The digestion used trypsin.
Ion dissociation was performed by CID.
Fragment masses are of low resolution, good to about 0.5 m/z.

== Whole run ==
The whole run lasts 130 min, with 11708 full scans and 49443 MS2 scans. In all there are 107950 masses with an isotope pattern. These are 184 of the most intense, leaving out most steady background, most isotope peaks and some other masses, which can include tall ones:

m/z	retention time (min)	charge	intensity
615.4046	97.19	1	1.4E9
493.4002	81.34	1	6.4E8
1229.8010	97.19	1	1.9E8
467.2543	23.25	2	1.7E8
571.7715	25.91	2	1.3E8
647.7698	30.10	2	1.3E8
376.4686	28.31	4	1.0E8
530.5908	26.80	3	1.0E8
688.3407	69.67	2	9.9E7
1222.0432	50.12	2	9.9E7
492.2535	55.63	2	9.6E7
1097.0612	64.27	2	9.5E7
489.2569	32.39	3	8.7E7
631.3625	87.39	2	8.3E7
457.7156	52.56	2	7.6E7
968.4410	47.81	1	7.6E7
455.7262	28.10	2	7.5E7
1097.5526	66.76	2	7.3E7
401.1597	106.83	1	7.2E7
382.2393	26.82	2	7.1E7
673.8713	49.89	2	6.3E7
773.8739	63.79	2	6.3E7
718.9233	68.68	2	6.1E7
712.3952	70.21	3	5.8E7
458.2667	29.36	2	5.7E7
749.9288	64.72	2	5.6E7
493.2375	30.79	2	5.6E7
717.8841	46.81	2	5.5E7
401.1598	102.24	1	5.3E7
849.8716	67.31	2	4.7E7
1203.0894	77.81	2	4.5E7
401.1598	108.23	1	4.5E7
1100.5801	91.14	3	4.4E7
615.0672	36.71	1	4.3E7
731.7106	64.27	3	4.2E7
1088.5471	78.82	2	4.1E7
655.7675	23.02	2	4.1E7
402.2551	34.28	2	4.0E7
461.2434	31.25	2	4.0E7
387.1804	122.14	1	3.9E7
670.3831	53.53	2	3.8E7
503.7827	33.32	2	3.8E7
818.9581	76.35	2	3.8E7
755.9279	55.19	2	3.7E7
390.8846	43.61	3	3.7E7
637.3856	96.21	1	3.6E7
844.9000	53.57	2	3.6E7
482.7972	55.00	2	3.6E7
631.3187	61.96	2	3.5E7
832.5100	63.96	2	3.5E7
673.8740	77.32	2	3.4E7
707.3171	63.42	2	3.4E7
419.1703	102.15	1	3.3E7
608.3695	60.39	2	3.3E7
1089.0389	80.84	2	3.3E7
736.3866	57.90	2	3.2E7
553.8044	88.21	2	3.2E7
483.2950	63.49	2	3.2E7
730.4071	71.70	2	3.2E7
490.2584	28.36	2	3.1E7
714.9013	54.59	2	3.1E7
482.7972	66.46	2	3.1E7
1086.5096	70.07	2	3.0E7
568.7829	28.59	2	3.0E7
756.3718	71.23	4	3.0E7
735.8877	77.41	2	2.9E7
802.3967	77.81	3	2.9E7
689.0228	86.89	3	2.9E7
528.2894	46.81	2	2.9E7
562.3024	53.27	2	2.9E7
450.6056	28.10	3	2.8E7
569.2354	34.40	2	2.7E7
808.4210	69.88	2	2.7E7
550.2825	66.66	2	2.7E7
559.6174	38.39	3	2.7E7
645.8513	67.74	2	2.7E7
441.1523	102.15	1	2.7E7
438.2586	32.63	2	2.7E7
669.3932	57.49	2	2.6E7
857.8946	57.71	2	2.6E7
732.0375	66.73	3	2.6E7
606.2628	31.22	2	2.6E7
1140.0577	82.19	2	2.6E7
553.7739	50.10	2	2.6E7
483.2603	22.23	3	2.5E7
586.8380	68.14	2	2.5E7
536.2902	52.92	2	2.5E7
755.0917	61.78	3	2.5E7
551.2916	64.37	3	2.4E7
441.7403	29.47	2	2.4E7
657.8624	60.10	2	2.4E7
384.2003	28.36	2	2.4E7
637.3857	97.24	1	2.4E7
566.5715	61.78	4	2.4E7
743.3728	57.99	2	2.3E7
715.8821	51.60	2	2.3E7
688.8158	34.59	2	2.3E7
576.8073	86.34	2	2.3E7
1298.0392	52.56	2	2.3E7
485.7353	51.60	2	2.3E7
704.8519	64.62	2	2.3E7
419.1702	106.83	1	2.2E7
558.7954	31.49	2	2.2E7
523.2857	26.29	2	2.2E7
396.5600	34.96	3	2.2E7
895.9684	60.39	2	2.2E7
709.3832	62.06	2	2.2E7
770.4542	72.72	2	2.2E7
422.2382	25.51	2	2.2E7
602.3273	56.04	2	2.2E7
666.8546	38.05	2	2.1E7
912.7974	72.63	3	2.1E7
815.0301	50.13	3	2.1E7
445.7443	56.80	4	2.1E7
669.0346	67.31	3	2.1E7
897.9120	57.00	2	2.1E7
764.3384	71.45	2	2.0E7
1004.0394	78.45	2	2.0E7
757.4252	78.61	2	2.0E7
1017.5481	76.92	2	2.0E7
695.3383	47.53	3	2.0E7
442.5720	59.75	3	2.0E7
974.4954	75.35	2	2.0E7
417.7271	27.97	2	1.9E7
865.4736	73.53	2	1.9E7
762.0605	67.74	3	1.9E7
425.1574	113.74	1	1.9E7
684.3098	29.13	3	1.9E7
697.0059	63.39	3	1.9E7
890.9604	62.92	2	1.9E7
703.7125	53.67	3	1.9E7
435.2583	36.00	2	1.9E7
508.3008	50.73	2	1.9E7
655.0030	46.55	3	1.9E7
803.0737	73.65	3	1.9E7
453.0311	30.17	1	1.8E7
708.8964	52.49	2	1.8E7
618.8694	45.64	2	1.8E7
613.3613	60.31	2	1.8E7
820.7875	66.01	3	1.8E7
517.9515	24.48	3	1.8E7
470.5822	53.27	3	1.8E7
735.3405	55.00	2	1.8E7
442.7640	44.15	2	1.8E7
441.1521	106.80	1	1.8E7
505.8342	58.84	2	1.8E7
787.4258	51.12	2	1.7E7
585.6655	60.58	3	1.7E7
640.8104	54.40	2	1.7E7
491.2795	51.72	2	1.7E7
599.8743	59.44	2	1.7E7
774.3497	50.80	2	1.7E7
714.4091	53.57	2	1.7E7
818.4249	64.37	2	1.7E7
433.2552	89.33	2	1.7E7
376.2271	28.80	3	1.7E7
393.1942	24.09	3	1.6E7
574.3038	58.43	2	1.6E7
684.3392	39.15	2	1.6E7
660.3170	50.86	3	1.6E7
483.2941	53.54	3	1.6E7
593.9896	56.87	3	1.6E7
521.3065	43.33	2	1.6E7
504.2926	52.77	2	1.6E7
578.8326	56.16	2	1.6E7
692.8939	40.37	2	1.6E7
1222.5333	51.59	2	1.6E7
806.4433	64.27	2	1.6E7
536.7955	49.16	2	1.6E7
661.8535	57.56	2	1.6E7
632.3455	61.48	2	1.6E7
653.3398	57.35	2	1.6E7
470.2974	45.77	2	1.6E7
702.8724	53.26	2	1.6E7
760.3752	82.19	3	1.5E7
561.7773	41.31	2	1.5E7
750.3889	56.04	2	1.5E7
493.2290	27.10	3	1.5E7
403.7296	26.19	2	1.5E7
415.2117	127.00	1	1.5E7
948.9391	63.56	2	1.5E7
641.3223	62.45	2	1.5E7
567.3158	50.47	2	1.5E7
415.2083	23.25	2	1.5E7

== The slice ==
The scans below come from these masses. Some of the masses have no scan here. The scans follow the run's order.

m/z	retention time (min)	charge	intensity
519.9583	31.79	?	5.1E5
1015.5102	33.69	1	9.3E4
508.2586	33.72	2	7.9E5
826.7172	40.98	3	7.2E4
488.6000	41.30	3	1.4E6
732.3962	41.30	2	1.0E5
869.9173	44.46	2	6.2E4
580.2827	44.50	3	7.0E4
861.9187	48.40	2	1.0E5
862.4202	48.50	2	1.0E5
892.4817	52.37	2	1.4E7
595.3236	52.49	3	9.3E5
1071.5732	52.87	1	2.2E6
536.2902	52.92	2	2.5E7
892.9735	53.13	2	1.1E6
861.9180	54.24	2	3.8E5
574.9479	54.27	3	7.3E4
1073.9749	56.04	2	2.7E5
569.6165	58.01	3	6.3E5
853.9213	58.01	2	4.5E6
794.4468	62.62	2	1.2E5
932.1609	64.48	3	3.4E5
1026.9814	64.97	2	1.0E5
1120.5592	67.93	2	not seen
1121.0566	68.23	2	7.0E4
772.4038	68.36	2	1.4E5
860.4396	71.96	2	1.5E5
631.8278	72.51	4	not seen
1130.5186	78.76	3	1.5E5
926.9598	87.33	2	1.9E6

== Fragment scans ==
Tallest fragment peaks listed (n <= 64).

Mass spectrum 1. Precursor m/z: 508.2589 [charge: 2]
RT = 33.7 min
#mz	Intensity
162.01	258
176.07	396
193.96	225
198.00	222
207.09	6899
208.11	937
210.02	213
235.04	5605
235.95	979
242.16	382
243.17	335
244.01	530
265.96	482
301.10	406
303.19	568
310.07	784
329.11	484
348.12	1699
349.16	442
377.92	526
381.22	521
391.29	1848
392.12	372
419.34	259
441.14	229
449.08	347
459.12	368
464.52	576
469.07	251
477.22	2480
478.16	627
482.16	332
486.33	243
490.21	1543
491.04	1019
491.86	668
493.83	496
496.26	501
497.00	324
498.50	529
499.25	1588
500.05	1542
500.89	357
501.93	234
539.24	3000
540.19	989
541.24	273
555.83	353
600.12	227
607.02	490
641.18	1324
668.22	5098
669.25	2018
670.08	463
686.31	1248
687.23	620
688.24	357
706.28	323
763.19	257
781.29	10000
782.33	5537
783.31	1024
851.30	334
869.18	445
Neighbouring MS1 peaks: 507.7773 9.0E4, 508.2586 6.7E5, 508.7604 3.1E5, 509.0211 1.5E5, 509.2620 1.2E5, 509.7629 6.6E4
Peaks accounted for:
- y2, 310.07
- y3, 381.22
- y4, 482.16
- y5, 539.24
- y6, 668.22
- y7, 781.29
- y7^2, 391.29
- b2, 235.04
- b3, 348.12
- b4, 477.22
- b7, 706.28
- b4-H2O, 459.12
- b8-H2O, 851.30
- a2, 207.09
- prec-H2O^2, 499.25
- b4 isotope, 478.16
- y5 isotope, 540.19
- y6 isotope, 669.25
- y7 isotope, 782.33
Rank 1: SFIEGTAYK (0.99)

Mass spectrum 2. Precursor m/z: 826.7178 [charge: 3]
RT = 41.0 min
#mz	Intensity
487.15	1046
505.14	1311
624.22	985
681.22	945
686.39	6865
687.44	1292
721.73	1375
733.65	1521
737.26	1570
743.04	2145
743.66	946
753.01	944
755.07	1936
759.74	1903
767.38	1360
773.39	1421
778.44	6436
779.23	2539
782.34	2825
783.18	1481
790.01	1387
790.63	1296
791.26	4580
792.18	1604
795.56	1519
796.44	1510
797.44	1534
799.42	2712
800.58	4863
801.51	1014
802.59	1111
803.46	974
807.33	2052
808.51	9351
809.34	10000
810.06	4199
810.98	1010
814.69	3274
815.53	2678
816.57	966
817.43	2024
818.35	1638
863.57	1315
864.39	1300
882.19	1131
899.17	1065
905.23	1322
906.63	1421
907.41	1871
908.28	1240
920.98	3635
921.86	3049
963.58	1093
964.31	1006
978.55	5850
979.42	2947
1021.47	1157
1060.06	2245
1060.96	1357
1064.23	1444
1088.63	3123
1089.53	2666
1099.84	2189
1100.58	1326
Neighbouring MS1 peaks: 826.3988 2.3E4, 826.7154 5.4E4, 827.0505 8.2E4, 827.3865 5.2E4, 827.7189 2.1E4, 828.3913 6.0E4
Peaks accounted for:
- y13^2, 686.39
- y14^2, 743.04
- y15^2, 778.44
- y17^2, 863.57
- y18^2, 920.98
- y19^2, 978.55
- y20^2, 1060.06
- y21^2, 1088.63
- b17^2, 773.39
Rank 1: GGSTGYDN[+0.9840]AVALPAGGRGDEEDLQK (0.90)

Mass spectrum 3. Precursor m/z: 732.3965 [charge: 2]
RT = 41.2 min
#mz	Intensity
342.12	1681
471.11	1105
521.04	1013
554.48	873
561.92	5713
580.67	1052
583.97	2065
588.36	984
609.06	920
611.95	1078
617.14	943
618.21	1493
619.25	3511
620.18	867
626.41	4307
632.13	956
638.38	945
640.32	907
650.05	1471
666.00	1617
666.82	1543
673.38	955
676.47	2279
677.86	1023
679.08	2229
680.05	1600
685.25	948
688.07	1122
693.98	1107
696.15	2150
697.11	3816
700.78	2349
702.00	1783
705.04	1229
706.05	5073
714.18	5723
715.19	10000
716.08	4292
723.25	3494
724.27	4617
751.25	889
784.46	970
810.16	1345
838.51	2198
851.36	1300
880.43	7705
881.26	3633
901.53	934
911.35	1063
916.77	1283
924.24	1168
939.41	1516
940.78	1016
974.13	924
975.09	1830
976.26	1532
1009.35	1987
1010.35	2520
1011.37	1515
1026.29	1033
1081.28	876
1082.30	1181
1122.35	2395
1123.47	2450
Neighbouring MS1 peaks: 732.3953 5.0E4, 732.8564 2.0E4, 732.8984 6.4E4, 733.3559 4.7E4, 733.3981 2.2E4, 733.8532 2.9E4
Peaks accounted for:
- y7, 880.43
- y8, 1009.35
- y9, 1122.35
- y9^2, 561.92
- y10^2, 619.25
- b3, 342.12
- b8, 911.35
- prec-H2O^2, 723.25
- prec-NH3^2, 724.27
- y7 isotope, 881.26
Rank 1: ILDIEPTEIHQR (0.90)

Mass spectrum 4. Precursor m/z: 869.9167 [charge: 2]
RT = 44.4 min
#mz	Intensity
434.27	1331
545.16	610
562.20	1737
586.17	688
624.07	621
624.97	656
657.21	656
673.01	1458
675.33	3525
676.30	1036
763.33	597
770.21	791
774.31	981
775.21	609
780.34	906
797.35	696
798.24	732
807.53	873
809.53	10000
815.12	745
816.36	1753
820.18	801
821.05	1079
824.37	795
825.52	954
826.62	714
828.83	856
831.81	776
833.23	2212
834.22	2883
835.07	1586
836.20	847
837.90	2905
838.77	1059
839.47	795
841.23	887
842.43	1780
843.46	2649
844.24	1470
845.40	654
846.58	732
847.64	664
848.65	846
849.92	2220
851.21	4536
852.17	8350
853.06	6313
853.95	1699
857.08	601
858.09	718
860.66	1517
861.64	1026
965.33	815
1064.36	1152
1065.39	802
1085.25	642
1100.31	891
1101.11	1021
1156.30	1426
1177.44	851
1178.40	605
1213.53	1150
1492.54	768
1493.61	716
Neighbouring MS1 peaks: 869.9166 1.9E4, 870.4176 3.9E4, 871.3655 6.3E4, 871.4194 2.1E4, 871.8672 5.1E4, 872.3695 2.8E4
Peaks accounted for:
- y4, 434.27
- y5, 562.20
- y6, 675.33
- y7, 774.31
- y13, 1492.54
- b7, 852.17
- b8, 965.33
- b9, 1064.36
- b10, 1177.44
- y5-NH3, 545.16
- y6-H2O, 657.21
- b7-H2O, 834.22
- prec-H2O^2, 860.66
- y6 isotope, 676.30
- y7 isotope, 775.21
- b7-H2O isotope, 835.07
- b9 isotope, 1065.39
- b10 isotope, 1178.40
- y13 isotope, 1493.61
Rank 1: VM[+15.9949]VEDDM[+15.9949]LVIQGETK (0.99)

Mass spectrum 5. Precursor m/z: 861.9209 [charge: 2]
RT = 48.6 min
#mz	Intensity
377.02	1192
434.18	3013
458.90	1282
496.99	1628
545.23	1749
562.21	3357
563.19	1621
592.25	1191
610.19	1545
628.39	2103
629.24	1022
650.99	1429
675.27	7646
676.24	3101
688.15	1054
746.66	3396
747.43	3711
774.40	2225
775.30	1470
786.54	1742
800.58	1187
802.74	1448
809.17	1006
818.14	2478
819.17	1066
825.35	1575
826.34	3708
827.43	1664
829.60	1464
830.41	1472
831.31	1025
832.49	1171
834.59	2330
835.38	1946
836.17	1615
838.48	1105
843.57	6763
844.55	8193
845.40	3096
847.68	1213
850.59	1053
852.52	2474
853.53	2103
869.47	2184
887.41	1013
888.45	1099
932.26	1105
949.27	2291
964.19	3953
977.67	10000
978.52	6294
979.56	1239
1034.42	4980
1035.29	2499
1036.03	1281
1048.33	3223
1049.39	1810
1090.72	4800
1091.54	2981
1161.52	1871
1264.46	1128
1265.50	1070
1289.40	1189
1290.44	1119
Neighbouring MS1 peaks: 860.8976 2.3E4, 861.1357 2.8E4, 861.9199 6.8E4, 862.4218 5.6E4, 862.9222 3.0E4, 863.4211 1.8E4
Relative to scan 4, the neutral mass is about 15.99 Da lighter. Shared peaks include scan 4's y4, y5, y6 and y7. Shifted by that mass: scan 4's b8 to 949.27, b9 to 1048.33, b10 to 1161.52.
Peaks accounted for:
- y3, 377.02
- y4, 434.18
- y5, 562.21
- y6, 675.27
- y7, 774.40
- y8, 887.41
- y9, 1034.42
- y11, 1264.46
- y13^2, 746.66
- b8, 949.27
- b9, 1048.33
- b10, 1161.52
- b11, 1289.40
- y8-H2O, 869.47
- b7-H2O, 818.14
- y5 isotope, 563.19
- y6 isotope, 676.24
- b7-H2O isotope, 819.17
- y9 isotope, 1035.29
- b9 isotope, 1049.39
- y11 isotope, 1265.50
- b11 isotope, 1290.44
Rank 1: VMVEDDM[+15.9949]LVIQGETK (0.98)

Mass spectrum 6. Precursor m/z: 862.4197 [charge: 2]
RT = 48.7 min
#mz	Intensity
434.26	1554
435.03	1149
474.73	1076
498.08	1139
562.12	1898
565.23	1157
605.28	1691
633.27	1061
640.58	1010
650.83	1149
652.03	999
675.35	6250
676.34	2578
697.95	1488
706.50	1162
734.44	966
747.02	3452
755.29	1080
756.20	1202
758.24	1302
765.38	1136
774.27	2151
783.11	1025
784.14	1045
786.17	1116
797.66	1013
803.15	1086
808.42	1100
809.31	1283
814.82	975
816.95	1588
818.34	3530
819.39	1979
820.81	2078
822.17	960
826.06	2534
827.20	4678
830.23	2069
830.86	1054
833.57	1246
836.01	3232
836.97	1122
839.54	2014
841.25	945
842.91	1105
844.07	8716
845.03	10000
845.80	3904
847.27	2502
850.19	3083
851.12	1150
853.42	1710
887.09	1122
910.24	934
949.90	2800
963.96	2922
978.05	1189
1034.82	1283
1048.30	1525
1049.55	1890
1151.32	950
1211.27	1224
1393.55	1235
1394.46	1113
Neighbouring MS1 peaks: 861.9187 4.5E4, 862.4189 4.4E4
Peaks accounted for:
- y4, 434.26
- y5, 562.12
- y6, 675.35
- y7, 774.27
- y12, 1393.55
- y13^2, 747.02
- b7, 836.01
- b9, 1048.30
- b7-H2O, 818.34
- y6 isotope, 676.34
- b7-H2O isotope, 819.39
- b7 isotope, 836.97
- y12 isotope, 1394.46
Rank 1: VMVEDDM[+15.9949]LVIQGETK picked at isotope +1 (0.99)

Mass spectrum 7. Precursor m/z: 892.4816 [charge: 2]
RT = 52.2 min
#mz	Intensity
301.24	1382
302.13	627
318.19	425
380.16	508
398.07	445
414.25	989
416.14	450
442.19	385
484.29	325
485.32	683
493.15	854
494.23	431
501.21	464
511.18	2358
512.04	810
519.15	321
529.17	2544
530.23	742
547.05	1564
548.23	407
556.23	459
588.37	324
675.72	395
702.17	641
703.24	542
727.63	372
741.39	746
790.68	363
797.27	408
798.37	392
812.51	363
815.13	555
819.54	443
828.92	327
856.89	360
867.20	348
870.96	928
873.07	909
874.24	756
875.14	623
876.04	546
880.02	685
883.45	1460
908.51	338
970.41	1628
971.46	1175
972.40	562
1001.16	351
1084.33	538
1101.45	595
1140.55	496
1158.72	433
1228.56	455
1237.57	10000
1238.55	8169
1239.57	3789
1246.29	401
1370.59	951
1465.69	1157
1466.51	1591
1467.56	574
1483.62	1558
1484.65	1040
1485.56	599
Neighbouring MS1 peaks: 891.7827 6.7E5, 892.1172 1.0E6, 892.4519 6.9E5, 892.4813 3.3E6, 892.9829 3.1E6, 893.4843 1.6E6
Peaks accounted for:
- y3, 301.24
- y4, 414.25
- y5, 485.32
- y6, 556.23
- y8, 741.39
- y9, 812.51
- y10^2, 442.19
- y11, 970.41
- y14, 1237.57
- b6, 547.05
- b14, 1228.56
- b16, 1370.59
- b17, 1483.62
- b5-H2O, 416.14
- b6-H2O, 529.17
- b17-H2O, 1465.69
- b17-NH3, 1466.51
- a6, 519.15
- b6-H2O isotope, 530.23
- b6 isotope, 548.23
- y11 isotope, 971.46
- y14 isotope, 1238.55
- b17-NH3 isotope, 1467.56
- b17 isotope, 1484.65
Rank 1: STASSIPGLSAANAAALPGK (0.99)

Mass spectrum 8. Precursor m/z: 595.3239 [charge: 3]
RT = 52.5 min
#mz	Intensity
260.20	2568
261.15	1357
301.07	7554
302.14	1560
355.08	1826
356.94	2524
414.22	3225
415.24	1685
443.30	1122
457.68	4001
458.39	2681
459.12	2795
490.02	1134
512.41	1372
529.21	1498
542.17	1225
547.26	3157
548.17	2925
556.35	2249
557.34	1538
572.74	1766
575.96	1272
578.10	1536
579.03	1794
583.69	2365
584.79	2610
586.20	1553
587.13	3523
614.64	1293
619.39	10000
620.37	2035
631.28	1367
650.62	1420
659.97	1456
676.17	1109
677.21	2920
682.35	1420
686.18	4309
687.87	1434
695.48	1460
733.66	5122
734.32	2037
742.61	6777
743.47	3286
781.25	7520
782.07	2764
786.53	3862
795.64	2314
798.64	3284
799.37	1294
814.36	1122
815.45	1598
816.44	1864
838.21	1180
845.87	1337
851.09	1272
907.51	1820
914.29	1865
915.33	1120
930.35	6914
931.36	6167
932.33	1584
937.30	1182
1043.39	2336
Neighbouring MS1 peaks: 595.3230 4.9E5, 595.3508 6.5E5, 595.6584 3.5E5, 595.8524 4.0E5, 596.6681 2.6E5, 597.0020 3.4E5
The same neutral mass as scan 7, in a different charge state and at about the same time. Shared peaks include scan 7's b6, y3, y4 and y6.
Peaks accounted for:
- y3, 301.07
- y4, 414.22
- y6, 556.35
- y12^2, 542.17
- y14^2, 619.39
- y15^2, 676.17
- y18^2, 798.64
- b3, 260.20
- b6, 547.26
- b9, 814.36
- b12, 1043.39
- b15^2, 650.62
- b16^2, 686.18
- b17^2, 742.61
- b6-H2O, 529.21
- b17-H2O^2, 733.66
Rank 1: STASSIPGLSAANAAALPGK (0.99)

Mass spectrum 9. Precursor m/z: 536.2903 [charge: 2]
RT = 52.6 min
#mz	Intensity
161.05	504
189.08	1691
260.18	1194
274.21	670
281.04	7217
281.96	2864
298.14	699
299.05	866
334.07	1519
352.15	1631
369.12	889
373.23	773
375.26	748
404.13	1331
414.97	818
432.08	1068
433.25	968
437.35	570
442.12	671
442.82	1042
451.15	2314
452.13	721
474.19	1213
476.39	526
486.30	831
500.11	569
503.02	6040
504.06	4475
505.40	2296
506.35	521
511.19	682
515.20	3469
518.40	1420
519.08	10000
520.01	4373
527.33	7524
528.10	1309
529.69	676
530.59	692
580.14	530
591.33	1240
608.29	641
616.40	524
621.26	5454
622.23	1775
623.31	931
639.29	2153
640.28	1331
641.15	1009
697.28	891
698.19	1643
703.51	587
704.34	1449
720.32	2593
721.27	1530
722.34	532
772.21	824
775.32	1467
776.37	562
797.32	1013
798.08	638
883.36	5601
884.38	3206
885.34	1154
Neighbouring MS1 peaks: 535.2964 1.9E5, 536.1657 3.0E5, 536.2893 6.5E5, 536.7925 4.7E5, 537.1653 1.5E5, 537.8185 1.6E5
Peaks accounted for:
- y2, 260.18
- y3, 375.26
- y4, 474.19
- y5, 621.26
- y6, 720.32
- y7, 883.36
- y7^2, 442.12
- b2, 189.08
- b3, 352.15
- b4, 451.15
- b6, 697.28
- b3-H2O, 334.07
- b5-H2O, 580.14
- a2, 161.05
- prec-H2O^2, 527.33
- b4 isotope, 452.13
- y5 isotope, 622.23
- y6 isotope, 721.27
- y7 isotope, 884.38
Rank 1: TSYVFVDLK (0.99)

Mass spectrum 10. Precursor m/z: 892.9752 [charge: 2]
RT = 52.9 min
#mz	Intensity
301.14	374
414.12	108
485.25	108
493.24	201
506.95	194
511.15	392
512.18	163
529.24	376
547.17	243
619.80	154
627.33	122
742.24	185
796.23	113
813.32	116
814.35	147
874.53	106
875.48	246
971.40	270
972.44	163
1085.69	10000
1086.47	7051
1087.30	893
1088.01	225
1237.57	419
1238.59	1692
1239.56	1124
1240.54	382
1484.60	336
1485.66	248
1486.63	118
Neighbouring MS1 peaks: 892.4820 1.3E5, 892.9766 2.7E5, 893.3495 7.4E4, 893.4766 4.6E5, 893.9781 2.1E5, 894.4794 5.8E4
Relative to scan 8, the neutral mass is about 0.99 Da heavier. The peaks in common include that scan's b6, b9, y3 and y4.
Peaks accounted for:
- y3, 301.14
- y4, 414.12
- y5, 485.25
- y7, 627.33
- y8, 742.24
- y9, 813.32
- y11, 971.40
- y14, 1238.59
- b6, 547.17
- b9, 814.35
- b11, 972.44
- b17, 1484.60
- b6-H2O, 529.24
- y14 isotope, 1239.56
- b17 isotope, 1485.66
Rank 1: STASSIPGLSAAN[+0.9840]AAALPGK (0.90)

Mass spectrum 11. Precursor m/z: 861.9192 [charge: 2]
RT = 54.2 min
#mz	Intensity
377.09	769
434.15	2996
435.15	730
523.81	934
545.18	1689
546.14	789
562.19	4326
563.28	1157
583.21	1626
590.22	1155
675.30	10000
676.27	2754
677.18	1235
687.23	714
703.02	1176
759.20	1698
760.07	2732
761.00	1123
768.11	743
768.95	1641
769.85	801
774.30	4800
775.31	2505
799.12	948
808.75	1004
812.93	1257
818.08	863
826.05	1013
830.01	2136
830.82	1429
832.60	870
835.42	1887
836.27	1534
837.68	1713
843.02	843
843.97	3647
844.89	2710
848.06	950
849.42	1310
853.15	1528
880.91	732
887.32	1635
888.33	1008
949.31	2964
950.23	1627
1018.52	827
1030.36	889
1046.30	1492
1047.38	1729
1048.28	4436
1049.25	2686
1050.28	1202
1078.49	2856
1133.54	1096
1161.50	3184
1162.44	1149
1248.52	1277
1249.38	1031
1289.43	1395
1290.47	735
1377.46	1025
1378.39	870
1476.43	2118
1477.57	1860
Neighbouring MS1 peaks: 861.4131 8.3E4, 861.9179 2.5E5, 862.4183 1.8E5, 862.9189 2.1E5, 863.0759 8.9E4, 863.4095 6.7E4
The same precursor as scan 5, but 6 min later. A modification may sit on another residue here, which would move the fragments between the two sites. The peaks in common include that scan's b10, b11, y3, y4, y5, y6, y7 and y8.
Peaks accounted for:
- y3, 377.09
- y4, 434.15
- y5, 562.19
- y6, 675.30
- y7, 774.30
- y8, 887.32
- y9, 1018.52
- y10, 1133.54
- y11, 1248.52
- y12, 1377.46
- b5, 590.22
- b8, 949.31
- b9, 1048.28
- b10, 1161.50
- b11, 1289.43
- y5-NH3, 545.18
- b6-H2O, 687.23
- b9-H2O, 1030.36
- y4 isotope, 435.15
- y5-NH3 isotope, 546.14
- y5 isotope, 563.28
- y6 isotope, 676.27
- y7 isotope, 775.31
- y8 isotope, 888.33
- b8 isotope, 950.23
- b9 isotope, 1049.25
- b10 isotope, 1162.44
- y11 isotope, 1249.38
- b11 isotope, 1290.47
- y12 isotope, 1378.39
Rank 1: VM[+15.9949]VEDDMLVIQGETK (0.99)

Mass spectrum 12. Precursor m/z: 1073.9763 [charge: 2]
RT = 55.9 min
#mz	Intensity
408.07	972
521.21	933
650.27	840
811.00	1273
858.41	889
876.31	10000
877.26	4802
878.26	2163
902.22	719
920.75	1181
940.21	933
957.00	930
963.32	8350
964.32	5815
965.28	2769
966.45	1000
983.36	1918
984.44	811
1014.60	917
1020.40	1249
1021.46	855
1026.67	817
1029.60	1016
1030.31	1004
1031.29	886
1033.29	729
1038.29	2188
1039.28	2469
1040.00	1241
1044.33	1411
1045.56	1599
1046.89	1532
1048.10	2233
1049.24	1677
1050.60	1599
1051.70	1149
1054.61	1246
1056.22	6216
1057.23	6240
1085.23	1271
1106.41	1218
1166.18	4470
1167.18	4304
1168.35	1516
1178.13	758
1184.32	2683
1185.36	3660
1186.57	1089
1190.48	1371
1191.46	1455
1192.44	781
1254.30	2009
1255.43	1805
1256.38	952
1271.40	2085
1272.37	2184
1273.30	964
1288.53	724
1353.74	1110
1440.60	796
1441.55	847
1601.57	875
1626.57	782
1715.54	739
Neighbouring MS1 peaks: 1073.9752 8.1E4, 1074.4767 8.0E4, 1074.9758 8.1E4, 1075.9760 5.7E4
Peaks accounted for:
- y3, 408.07
- y4, 521.21
- y5, 650.27
- y7, 876.31
- y8, 963.32
- y10, 1190.48
- y11, 1353.74
- y12, 1440.60
- y14, 1715.54
- b10, 1184.32
- b11, 1271.40
- b14, 1626.57
- b8-NH3, 940.21
- b11-NH3, 1254.30
- y14^2 or y7-H2O, 858.41
- y7 isotope, 877.26
- y8 isotope, 964.32
- b11-NH3 isotope, 1255.43
- y12 isotope, 1441.55
Rank 1: FANVDC[+57.0215]SYNLSPEELC[+57.0215]TK (0.99)

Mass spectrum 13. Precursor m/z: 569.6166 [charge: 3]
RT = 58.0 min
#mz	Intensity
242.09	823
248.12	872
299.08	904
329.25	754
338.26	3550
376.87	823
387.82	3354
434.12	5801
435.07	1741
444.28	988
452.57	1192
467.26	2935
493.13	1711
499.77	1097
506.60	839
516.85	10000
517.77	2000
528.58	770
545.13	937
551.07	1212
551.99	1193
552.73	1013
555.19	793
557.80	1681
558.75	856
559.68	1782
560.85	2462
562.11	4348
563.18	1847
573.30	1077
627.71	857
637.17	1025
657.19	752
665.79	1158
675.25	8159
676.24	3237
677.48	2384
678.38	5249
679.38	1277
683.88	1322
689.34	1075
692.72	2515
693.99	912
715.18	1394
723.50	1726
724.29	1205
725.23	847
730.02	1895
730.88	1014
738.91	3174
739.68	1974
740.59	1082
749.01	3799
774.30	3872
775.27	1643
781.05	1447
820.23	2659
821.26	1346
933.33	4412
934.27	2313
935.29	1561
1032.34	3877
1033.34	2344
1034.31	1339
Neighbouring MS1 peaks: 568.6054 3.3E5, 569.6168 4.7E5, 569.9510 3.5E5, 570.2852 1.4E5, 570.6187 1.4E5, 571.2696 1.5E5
Relative to scan 11, the neutral mass is about 16.00 Da lighter. The peaks in common include scan 11's y4, y5, y6 and y7. Moved by the same mass: scan 11's b8 to 933.33, b9 to 1032.34.
Peaks accounted for:
- y2, 248.12
- y4, 434.12
- y5, 562.11
- y6, 675.25
- y6^2, 338.26
- y7, 774.30
- y7^2, 387.82
- y8^2, 444.28
- y12^2, 689.34
- y13^2, 738.91
- b7, 820.23
- b8, 933.33
- b8^2, 467.26
- b9, 1032.34
- b9^2, 516.85
- b10^2, 573.30
- b11^2, 637.17
- b12^2, 665.79
- b14^2, 781.05
- y5-NH3, 545.13
- y6-H2O^2, 329.25
- y4 isotope, 435.07
- y5 isotope, 563.18
- y6 isotope, 676.24
- y7 isotope, 775.27
- b7 isotope, 821.26
- b8 isotope, 934.27
- b9 isotope, 1033.34
Rank 1: VMVEDDMLVIQGETK (0.99)

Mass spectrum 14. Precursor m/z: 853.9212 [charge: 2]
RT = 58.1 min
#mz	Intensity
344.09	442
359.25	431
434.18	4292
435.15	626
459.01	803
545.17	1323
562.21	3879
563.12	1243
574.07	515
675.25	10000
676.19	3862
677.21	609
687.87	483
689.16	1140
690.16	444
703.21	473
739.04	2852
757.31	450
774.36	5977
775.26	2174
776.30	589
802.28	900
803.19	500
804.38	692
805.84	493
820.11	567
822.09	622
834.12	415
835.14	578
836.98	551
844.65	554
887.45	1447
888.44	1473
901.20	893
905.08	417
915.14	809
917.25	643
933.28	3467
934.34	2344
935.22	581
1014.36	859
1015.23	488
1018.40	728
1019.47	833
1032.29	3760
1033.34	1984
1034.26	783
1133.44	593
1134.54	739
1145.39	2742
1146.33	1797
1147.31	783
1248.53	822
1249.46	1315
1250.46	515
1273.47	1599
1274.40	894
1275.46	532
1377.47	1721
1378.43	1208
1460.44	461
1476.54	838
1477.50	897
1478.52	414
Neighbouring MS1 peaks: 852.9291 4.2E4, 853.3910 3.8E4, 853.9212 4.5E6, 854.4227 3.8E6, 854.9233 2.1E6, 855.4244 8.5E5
The same neutral mass as scan 13, in a different charge state and at about the same time. Shared peaks include that scan's b7, b8, b9, y4, y5, y6, y7 and y13^2.
Peaks accounted for:
- y4, 434.18
- y5, 562.21
- y6, 675.25
- y7, 774.36
- y8, 887.45
- y9, 1018.40
- y10, 1133.44
- y11, 1248.53
- y12, 1377.47
- y13, 1476.54
- y13^2, 739.04
- y14^2, 804.38
- b4, 459.01
- b5, 574.07
- b6, 689.16
- b7, 820.11
- b8, 933.28
- b9, 1032.29
- b10, 1145.39
- b11, 1273.47
- y5-NH3, 545.17
- y7-NH3, 757.31
- b7-H2O, 802.28
- b9-H2O, 1014.36
- y4 isotope, 435.15
- y5 isotope, 563.12
- y6 isotope, 676.19
- b6 isotope, 690.16
- y7 isotope, 775.26
- b8 isotope, 934.34
- b9-H2O isotope, 1015.23
- b9 isotope, 1033.34
- b10 isotope, 1146.33
- b11 isotope, 1274.40
- y12 isotope, 1378.43
- y13 isotope, 1477.50
Rank 1: VMVEDDMLVIQGETK (0.99)

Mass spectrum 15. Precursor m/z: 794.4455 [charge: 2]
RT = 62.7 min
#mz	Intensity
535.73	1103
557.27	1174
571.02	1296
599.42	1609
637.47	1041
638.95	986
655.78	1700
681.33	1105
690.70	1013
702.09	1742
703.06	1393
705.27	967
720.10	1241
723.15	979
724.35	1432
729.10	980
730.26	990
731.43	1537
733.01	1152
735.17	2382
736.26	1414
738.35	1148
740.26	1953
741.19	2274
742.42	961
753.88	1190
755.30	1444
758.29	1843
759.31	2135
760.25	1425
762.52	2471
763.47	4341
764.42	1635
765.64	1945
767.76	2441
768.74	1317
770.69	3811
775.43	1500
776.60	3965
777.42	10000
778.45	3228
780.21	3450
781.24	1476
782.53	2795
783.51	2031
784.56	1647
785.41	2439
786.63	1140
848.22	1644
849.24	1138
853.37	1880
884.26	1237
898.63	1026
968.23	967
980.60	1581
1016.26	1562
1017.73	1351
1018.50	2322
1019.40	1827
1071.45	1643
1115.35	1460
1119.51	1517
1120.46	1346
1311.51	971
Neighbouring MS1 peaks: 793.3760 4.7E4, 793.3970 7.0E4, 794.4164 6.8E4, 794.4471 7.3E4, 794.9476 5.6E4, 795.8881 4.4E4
Peaks accounted for:
- y6, 735.17
- y7, 848.22
- y9, 1018.50
- y10, 1119.51
- b7, 740.26
- b8, 853.37
- prec-H2O^2, 785.41
- y6 isotope, 736.26
- y7 isotope, 849.24
- y9 isotope, 1019.40
- y10 isotope, 1120.46
Rank 1: IQQVTGLINNFVNK (0.90)

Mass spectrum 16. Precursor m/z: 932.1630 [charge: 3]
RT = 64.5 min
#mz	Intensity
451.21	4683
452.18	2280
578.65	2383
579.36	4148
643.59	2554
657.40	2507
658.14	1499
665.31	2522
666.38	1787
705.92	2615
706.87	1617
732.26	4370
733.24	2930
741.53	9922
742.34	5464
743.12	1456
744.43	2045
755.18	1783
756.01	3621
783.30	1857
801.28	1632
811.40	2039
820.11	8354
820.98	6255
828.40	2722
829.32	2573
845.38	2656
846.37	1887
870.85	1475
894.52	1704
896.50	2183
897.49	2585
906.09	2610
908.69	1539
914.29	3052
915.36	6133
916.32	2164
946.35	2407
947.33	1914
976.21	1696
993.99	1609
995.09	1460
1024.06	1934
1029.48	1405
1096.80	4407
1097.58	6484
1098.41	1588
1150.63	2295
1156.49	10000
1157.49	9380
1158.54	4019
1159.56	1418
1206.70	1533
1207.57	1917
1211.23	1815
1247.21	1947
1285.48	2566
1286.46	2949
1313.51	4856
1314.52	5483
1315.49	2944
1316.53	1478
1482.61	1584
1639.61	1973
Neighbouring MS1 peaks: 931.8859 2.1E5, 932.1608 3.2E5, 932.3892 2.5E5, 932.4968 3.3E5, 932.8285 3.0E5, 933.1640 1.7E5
Peaks accounted for:
- y6, 732.26
- y7, 845.38
- y8, 946.35
- y10, 1156.49
- y11, 1285.48
- y13^2, 741.53
- y17^2, 993.99
- y18^2, 1029.48
- y21^2, 1206.70
- b9, 896.50
- b12, 1313.51
- b12^2, 657.40
- b13^2, 705.92
- b14^2, 755.18
- b15^2, 820.11
- b20^2, 1096.80
- y7-NH3, 828.40
- y22-H2O^2, 1247.21
Rank 1: VLAVLNQASC[+57.0215]KEPVEPLTIEEVAER (0.99)

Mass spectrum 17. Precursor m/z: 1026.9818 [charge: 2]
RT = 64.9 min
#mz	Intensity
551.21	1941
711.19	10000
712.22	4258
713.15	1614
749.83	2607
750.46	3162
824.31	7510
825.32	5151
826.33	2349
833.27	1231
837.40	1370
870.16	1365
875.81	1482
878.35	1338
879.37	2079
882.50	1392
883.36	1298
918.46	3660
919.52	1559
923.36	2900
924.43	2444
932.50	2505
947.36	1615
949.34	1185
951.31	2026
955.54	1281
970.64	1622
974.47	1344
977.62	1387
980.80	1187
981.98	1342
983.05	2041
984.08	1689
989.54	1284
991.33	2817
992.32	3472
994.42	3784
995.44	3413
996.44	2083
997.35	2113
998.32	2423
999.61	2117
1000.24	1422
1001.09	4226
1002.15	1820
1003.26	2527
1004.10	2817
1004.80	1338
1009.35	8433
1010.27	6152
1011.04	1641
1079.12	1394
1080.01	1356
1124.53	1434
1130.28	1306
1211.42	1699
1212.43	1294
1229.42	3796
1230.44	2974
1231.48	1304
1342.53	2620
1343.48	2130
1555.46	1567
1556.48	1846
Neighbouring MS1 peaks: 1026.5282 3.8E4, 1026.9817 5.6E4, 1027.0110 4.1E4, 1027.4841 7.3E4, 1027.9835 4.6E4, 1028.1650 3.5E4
Peaks accounted for:
- y5, 551.21
- y6, 711.19
- y7, 824.31
- y8, 923.36
- y9, 994.42
- y18^2, 970.64
- b11, 1130.28
- b12, 1229.42
- b13, 1342.53
- b12-H2O, 1211.42
- y14 or b15-H2O, 1555.46
- y6 isotope, 712.22
- y7 isotope, 825.32
- b12-H2O isotope, 1212.43
- b12 isotope, 1230.44
- b13 isotope, 1343.48
Rank 1: LAEAIDDDSEAVIC[+57.0215]ATGFR (0.90)

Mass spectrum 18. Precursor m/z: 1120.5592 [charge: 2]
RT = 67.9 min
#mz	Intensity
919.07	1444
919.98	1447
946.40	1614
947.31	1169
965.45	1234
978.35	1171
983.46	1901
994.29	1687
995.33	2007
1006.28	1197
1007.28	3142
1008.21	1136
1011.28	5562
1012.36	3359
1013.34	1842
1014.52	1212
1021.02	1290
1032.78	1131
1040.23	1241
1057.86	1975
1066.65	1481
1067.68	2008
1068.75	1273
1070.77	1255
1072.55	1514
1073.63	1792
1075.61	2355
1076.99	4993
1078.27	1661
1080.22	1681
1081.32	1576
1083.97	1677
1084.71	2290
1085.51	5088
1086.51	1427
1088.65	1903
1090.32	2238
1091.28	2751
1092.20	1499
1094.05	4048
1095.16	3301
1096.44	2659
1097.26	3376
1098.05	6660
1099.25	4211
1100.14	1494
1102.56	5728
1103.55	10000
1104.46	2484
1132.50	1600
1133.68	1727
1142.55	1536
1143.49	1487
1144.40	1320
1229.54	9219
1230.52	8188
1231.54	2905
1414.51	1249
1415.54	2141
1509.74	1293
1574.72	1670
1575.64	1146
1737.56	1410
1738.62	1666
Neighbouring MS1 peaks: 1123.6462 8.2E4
Peaks accounted for:
- y8, 946.40
- y10, 1132.50
- y11, 1229.54
- y14, 1574.72
- y16^2, 919.07
- b8, 1011.28
- b8-NH3, 994.29
- y8 isotope, 947.31
- b8 isotope, 1012.36
- y11 isotope, 1230.52
- y14 isotope, 1575.64
Rank 1: FQQVYC[+57.0215]GQPSVEDTISILR (0.90)

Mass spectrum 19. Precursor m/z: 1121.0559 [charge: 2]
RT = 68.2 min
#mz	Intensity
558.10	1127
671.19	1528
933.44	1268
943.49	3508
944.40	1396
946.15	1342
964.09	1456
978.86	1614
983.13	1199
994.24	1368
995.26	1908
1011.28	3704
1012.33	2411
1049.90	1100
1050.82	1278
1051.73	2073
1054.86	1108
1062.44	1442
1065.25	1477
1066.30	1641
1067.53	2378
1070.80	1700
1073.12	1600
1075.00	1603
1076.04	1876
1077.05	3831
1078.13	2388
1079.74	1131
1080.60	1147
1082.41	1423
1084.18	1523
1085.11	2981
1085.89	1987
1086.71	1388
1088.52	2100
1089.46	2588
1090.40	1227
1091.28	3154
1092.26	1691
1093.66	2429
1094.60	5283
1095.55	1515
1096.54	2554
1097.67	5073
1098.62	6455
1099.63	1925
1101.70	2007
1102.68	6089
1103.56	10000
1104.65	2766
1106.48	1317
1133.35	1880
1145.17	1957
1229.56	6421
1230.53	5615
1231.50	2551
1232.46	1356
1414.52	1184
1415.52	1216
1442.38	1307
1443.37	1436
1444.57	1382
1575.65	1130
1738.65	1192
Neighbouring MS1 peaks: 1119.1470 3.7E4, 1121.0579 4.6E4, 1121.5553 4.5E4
Peaks accounted for:
- y11, 1229.56
- y13, 1414.52
- y17^2, 983.13
- b8, 1011.28
- b8 isotope, 1012.33
- y11 isotope, 1230.53
- y13 isotope, 1415.52
Rank 1: FQQVYC[+57.0215]GQPSVEDTISILR picked at isotope +1 (0.25)

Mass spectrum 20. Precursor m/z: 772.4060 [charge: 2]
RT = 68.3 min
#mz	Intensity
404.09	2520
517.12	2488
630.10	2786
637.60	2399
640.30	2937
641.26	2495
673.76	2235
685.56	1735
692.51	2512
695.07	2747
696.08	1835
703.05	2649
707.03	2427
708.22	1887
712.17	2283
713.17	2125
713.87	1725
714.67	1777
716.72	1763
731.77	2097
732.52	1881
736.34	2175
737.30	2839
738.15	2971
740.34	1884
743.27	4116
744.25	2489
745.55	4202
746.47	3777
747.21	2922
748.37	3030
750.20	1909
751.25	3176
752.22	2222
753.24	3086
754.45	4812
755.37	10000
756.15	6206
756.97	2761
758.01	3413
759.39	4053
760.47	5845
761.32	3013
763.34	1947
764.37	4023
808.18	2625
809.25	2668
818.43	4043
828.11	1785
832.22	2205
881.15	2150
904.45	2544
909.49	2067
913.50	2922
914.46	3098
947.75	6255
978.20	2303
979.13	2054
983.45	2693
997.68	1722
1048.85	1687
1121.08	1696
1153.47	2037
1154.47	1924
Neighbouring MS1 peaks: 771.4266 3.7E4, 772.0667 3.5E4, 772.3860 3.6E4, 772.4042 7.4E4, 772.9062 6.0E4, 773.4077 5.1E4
Peaks accounted for:
- y3, 404.09
- y4, 517.12
- y10, 1153.47
- b6, 712.17
- b8, 914.46
- prec-H2O^2, 763.34
Rank 1: NYISYATTLLQEK (0.98)

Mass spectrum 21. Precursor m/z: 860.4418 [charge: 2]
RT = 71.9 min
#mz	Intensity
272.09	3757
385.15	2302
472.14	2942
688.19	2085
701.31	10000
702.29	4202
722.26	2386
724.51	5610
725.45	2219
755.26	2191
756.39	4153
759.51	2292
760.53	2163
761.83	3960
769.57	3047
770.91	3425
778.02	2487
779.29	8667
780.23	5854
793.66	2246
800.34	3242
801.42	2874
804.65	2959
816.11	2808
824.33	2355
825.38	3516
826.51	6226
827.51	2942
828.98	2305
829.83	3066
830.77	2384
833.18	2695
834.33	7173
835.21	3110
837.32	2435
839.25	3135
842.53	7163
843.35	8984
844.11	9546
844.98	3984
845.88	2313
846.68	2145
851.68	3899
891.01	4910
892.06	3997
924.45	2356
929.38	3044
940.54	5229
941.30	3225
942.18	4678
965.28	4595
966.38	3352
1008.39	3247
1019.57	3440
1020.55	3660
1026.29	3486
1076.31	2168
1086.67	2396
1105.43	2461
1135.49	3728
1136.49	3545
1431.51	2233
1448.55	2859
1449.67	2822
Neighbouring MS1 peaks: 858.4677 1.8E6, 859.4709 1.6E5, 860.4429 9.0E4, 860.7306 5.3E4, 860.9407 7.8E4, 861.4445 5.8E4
Peaks accounted for:
- y2, 272.09
- y3, 385.15
- y6, 722.26
- y7, 779.29
- y8, 965.28
- y10, 1135.49
- b7, 755.26
- b13, 1448.55
- b8-NH3, 924.45
- b13-NH3, 1431.51
- b4 or y4, 472.14
- prec-H2O^2, 851.68
- y8 isotope, 966.38
- b13 isotope, 1449.67
Rank 1: EINDLGLWGSYSIPR (0.99)

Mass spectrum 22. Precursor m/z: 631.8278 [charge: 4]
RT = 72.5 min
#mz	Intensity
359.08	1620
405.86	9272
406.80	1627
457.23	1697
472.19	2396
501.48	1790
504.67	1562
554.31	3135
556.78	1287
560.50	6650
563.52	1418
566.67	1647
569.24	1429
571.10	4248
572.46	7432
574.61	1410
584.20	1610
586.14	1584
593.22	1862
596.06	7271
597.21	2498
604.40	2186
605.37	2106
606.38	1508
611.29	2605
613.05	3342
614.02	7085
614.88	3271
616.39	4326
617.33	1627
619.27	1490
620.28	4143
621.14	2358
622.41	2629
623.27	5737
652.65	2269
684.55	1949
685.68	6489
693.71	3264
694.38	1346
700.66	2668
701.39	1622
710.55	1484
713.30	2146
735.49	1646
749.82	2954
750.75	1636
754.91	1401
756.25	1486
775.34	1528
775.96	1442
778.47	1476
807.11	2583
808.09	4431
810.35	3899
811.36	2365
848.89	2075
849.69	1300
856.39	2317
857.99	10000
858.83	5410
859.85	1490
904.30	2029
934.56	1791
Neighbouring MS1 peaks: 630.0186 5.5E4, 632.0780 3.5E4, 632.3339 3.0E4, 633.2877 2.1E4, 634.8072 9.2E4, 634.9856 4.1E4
Peaks accounted for:
- y4, 472.19
- y7, 713.30
- y8, 810.35
- y13^2, 694.38
- b10^2, 569.24
- b11^2, 620.28
- b12^2, 693.71
- b15^2, 857.99
- b15^3, 572.46
- y16^2 or b15-H2O^2, 848.89
- y8 isotope, 811.36
Rank 1: YADHHGFPIVTFIDTPGALPDLK (0.90)

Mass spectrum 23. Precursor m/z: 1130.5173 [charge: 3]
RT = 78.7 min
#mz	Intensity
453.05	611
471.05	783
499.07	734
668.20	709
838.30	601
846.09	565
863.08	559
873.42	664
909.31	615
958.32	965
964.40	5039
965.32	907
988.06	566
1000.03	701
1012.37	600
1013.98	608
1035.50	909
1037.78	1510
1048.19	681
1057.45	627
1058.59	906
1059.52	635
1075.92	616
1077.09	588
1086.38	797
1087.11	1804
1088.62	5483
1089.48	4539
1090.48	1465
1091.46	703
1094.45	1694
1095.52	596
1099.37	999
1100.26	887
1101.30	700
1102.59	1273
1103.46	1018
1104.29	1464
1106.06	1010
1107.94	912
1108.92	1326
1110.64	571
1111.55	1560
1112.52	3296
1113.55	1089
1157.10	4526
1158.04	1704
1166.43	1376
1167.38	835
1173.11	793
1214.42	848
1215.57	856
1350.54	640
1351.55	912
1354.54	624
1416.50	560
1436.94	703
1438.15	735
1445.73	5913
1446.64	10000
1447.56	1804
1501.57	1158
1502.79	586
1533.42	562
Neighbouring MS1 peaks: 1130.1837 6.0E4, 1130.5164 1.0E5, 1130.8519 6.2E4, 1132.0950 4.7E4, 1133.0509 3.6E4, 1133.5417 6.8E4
Peaks accounted for:
- y19^2, 1000.03
- y20^2, 1035.50
- y21^2, 1108.92
- y22^2, 1166.43
- y28^2, 1445.73
- y28^3, 964.40
- y30^3, 1037.78
- b4, 499.07
- b9, 958.32
- b10, 1057.45
- b23-H2O^2, 1215.57
Rank 1: YDGYPSGSMVDFAC[+57.0215]DEDGSPILAVSSLAVHTK picked at isotope +1 (0.90)

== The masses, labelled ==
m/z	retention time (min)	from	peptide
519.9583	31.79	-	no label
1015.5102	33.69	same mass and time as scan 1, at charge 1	SFIEGTAYK
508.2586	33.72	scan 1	SFIEGTAYK
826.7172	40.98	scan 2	GGSTGYDN[+0.9840]AVALPAGGRGDEEDLQK
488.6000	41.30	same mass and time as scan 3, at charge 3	ILDIEPTEIHQR
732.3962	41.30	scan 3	ILDIEPTEIHQR
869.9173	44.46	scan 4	VM[+15.9949]VEDDM[+15.9949]LVIQGETK
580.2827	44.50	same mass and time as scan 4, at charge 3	VM[+15.9949]VEDDM[+15.9949]LVIQGETK
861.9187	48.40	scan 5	VMVEDDM[+15.9949]LVIQGETK
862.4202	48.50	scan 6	VMVEDDM[+15.9949]LVIQGETK picked at isotope +1
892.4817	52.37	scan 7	STASSIPGLSAANAAALPGK
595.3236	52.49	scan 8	STASSIPGLSAANAAALPGK
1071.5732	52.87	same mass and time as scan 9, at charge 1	TSYVFVDLK
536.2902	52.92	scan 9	TSYVFVDLK
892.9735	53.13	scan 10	STASSIPGLSAAN[+0.9840]AAALPGK
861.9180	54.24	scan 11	VM[+15.9949]VEDDMLVIQGETK
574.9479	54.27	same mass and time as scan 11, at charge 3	VM[+15.9949]VEDDMLVIQGETK
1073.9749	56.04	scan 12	FANVDC[+57.0215]SYNLSPEELC[+57.0215]TK
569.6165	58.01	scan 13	VMVEDDMLVIQGETK
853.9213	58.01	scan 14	VMVEDDMLVIQGETK
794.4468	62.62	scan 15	IQQVTGLINNFVNK
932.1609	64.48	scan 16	VLAVLNQASC[+57.0215]KEPVEPLTIEEVAER
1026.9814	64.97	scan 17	LAEAIDDDSEAVIC[+57.0215]ATGFR
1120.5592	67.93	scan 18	FQQVYC[+57.0215]GQPSVEDTISILR
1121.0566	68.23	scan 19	FQQVYC[+57.0215]GQPSVEDTISILR picked at isotope +1 (only a guess)
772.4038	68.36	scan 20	NYISYATTLLQEK
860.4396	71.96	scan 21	EINDLGLWGSYSIPR
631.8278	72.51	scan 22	YADHHGFPIVTFIDTPGALPDLK
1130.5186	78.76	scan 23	YDGYPSGSMVDFAC[+57.0215]DEDGSPILAVSSLAVHTK picked at isotope +1
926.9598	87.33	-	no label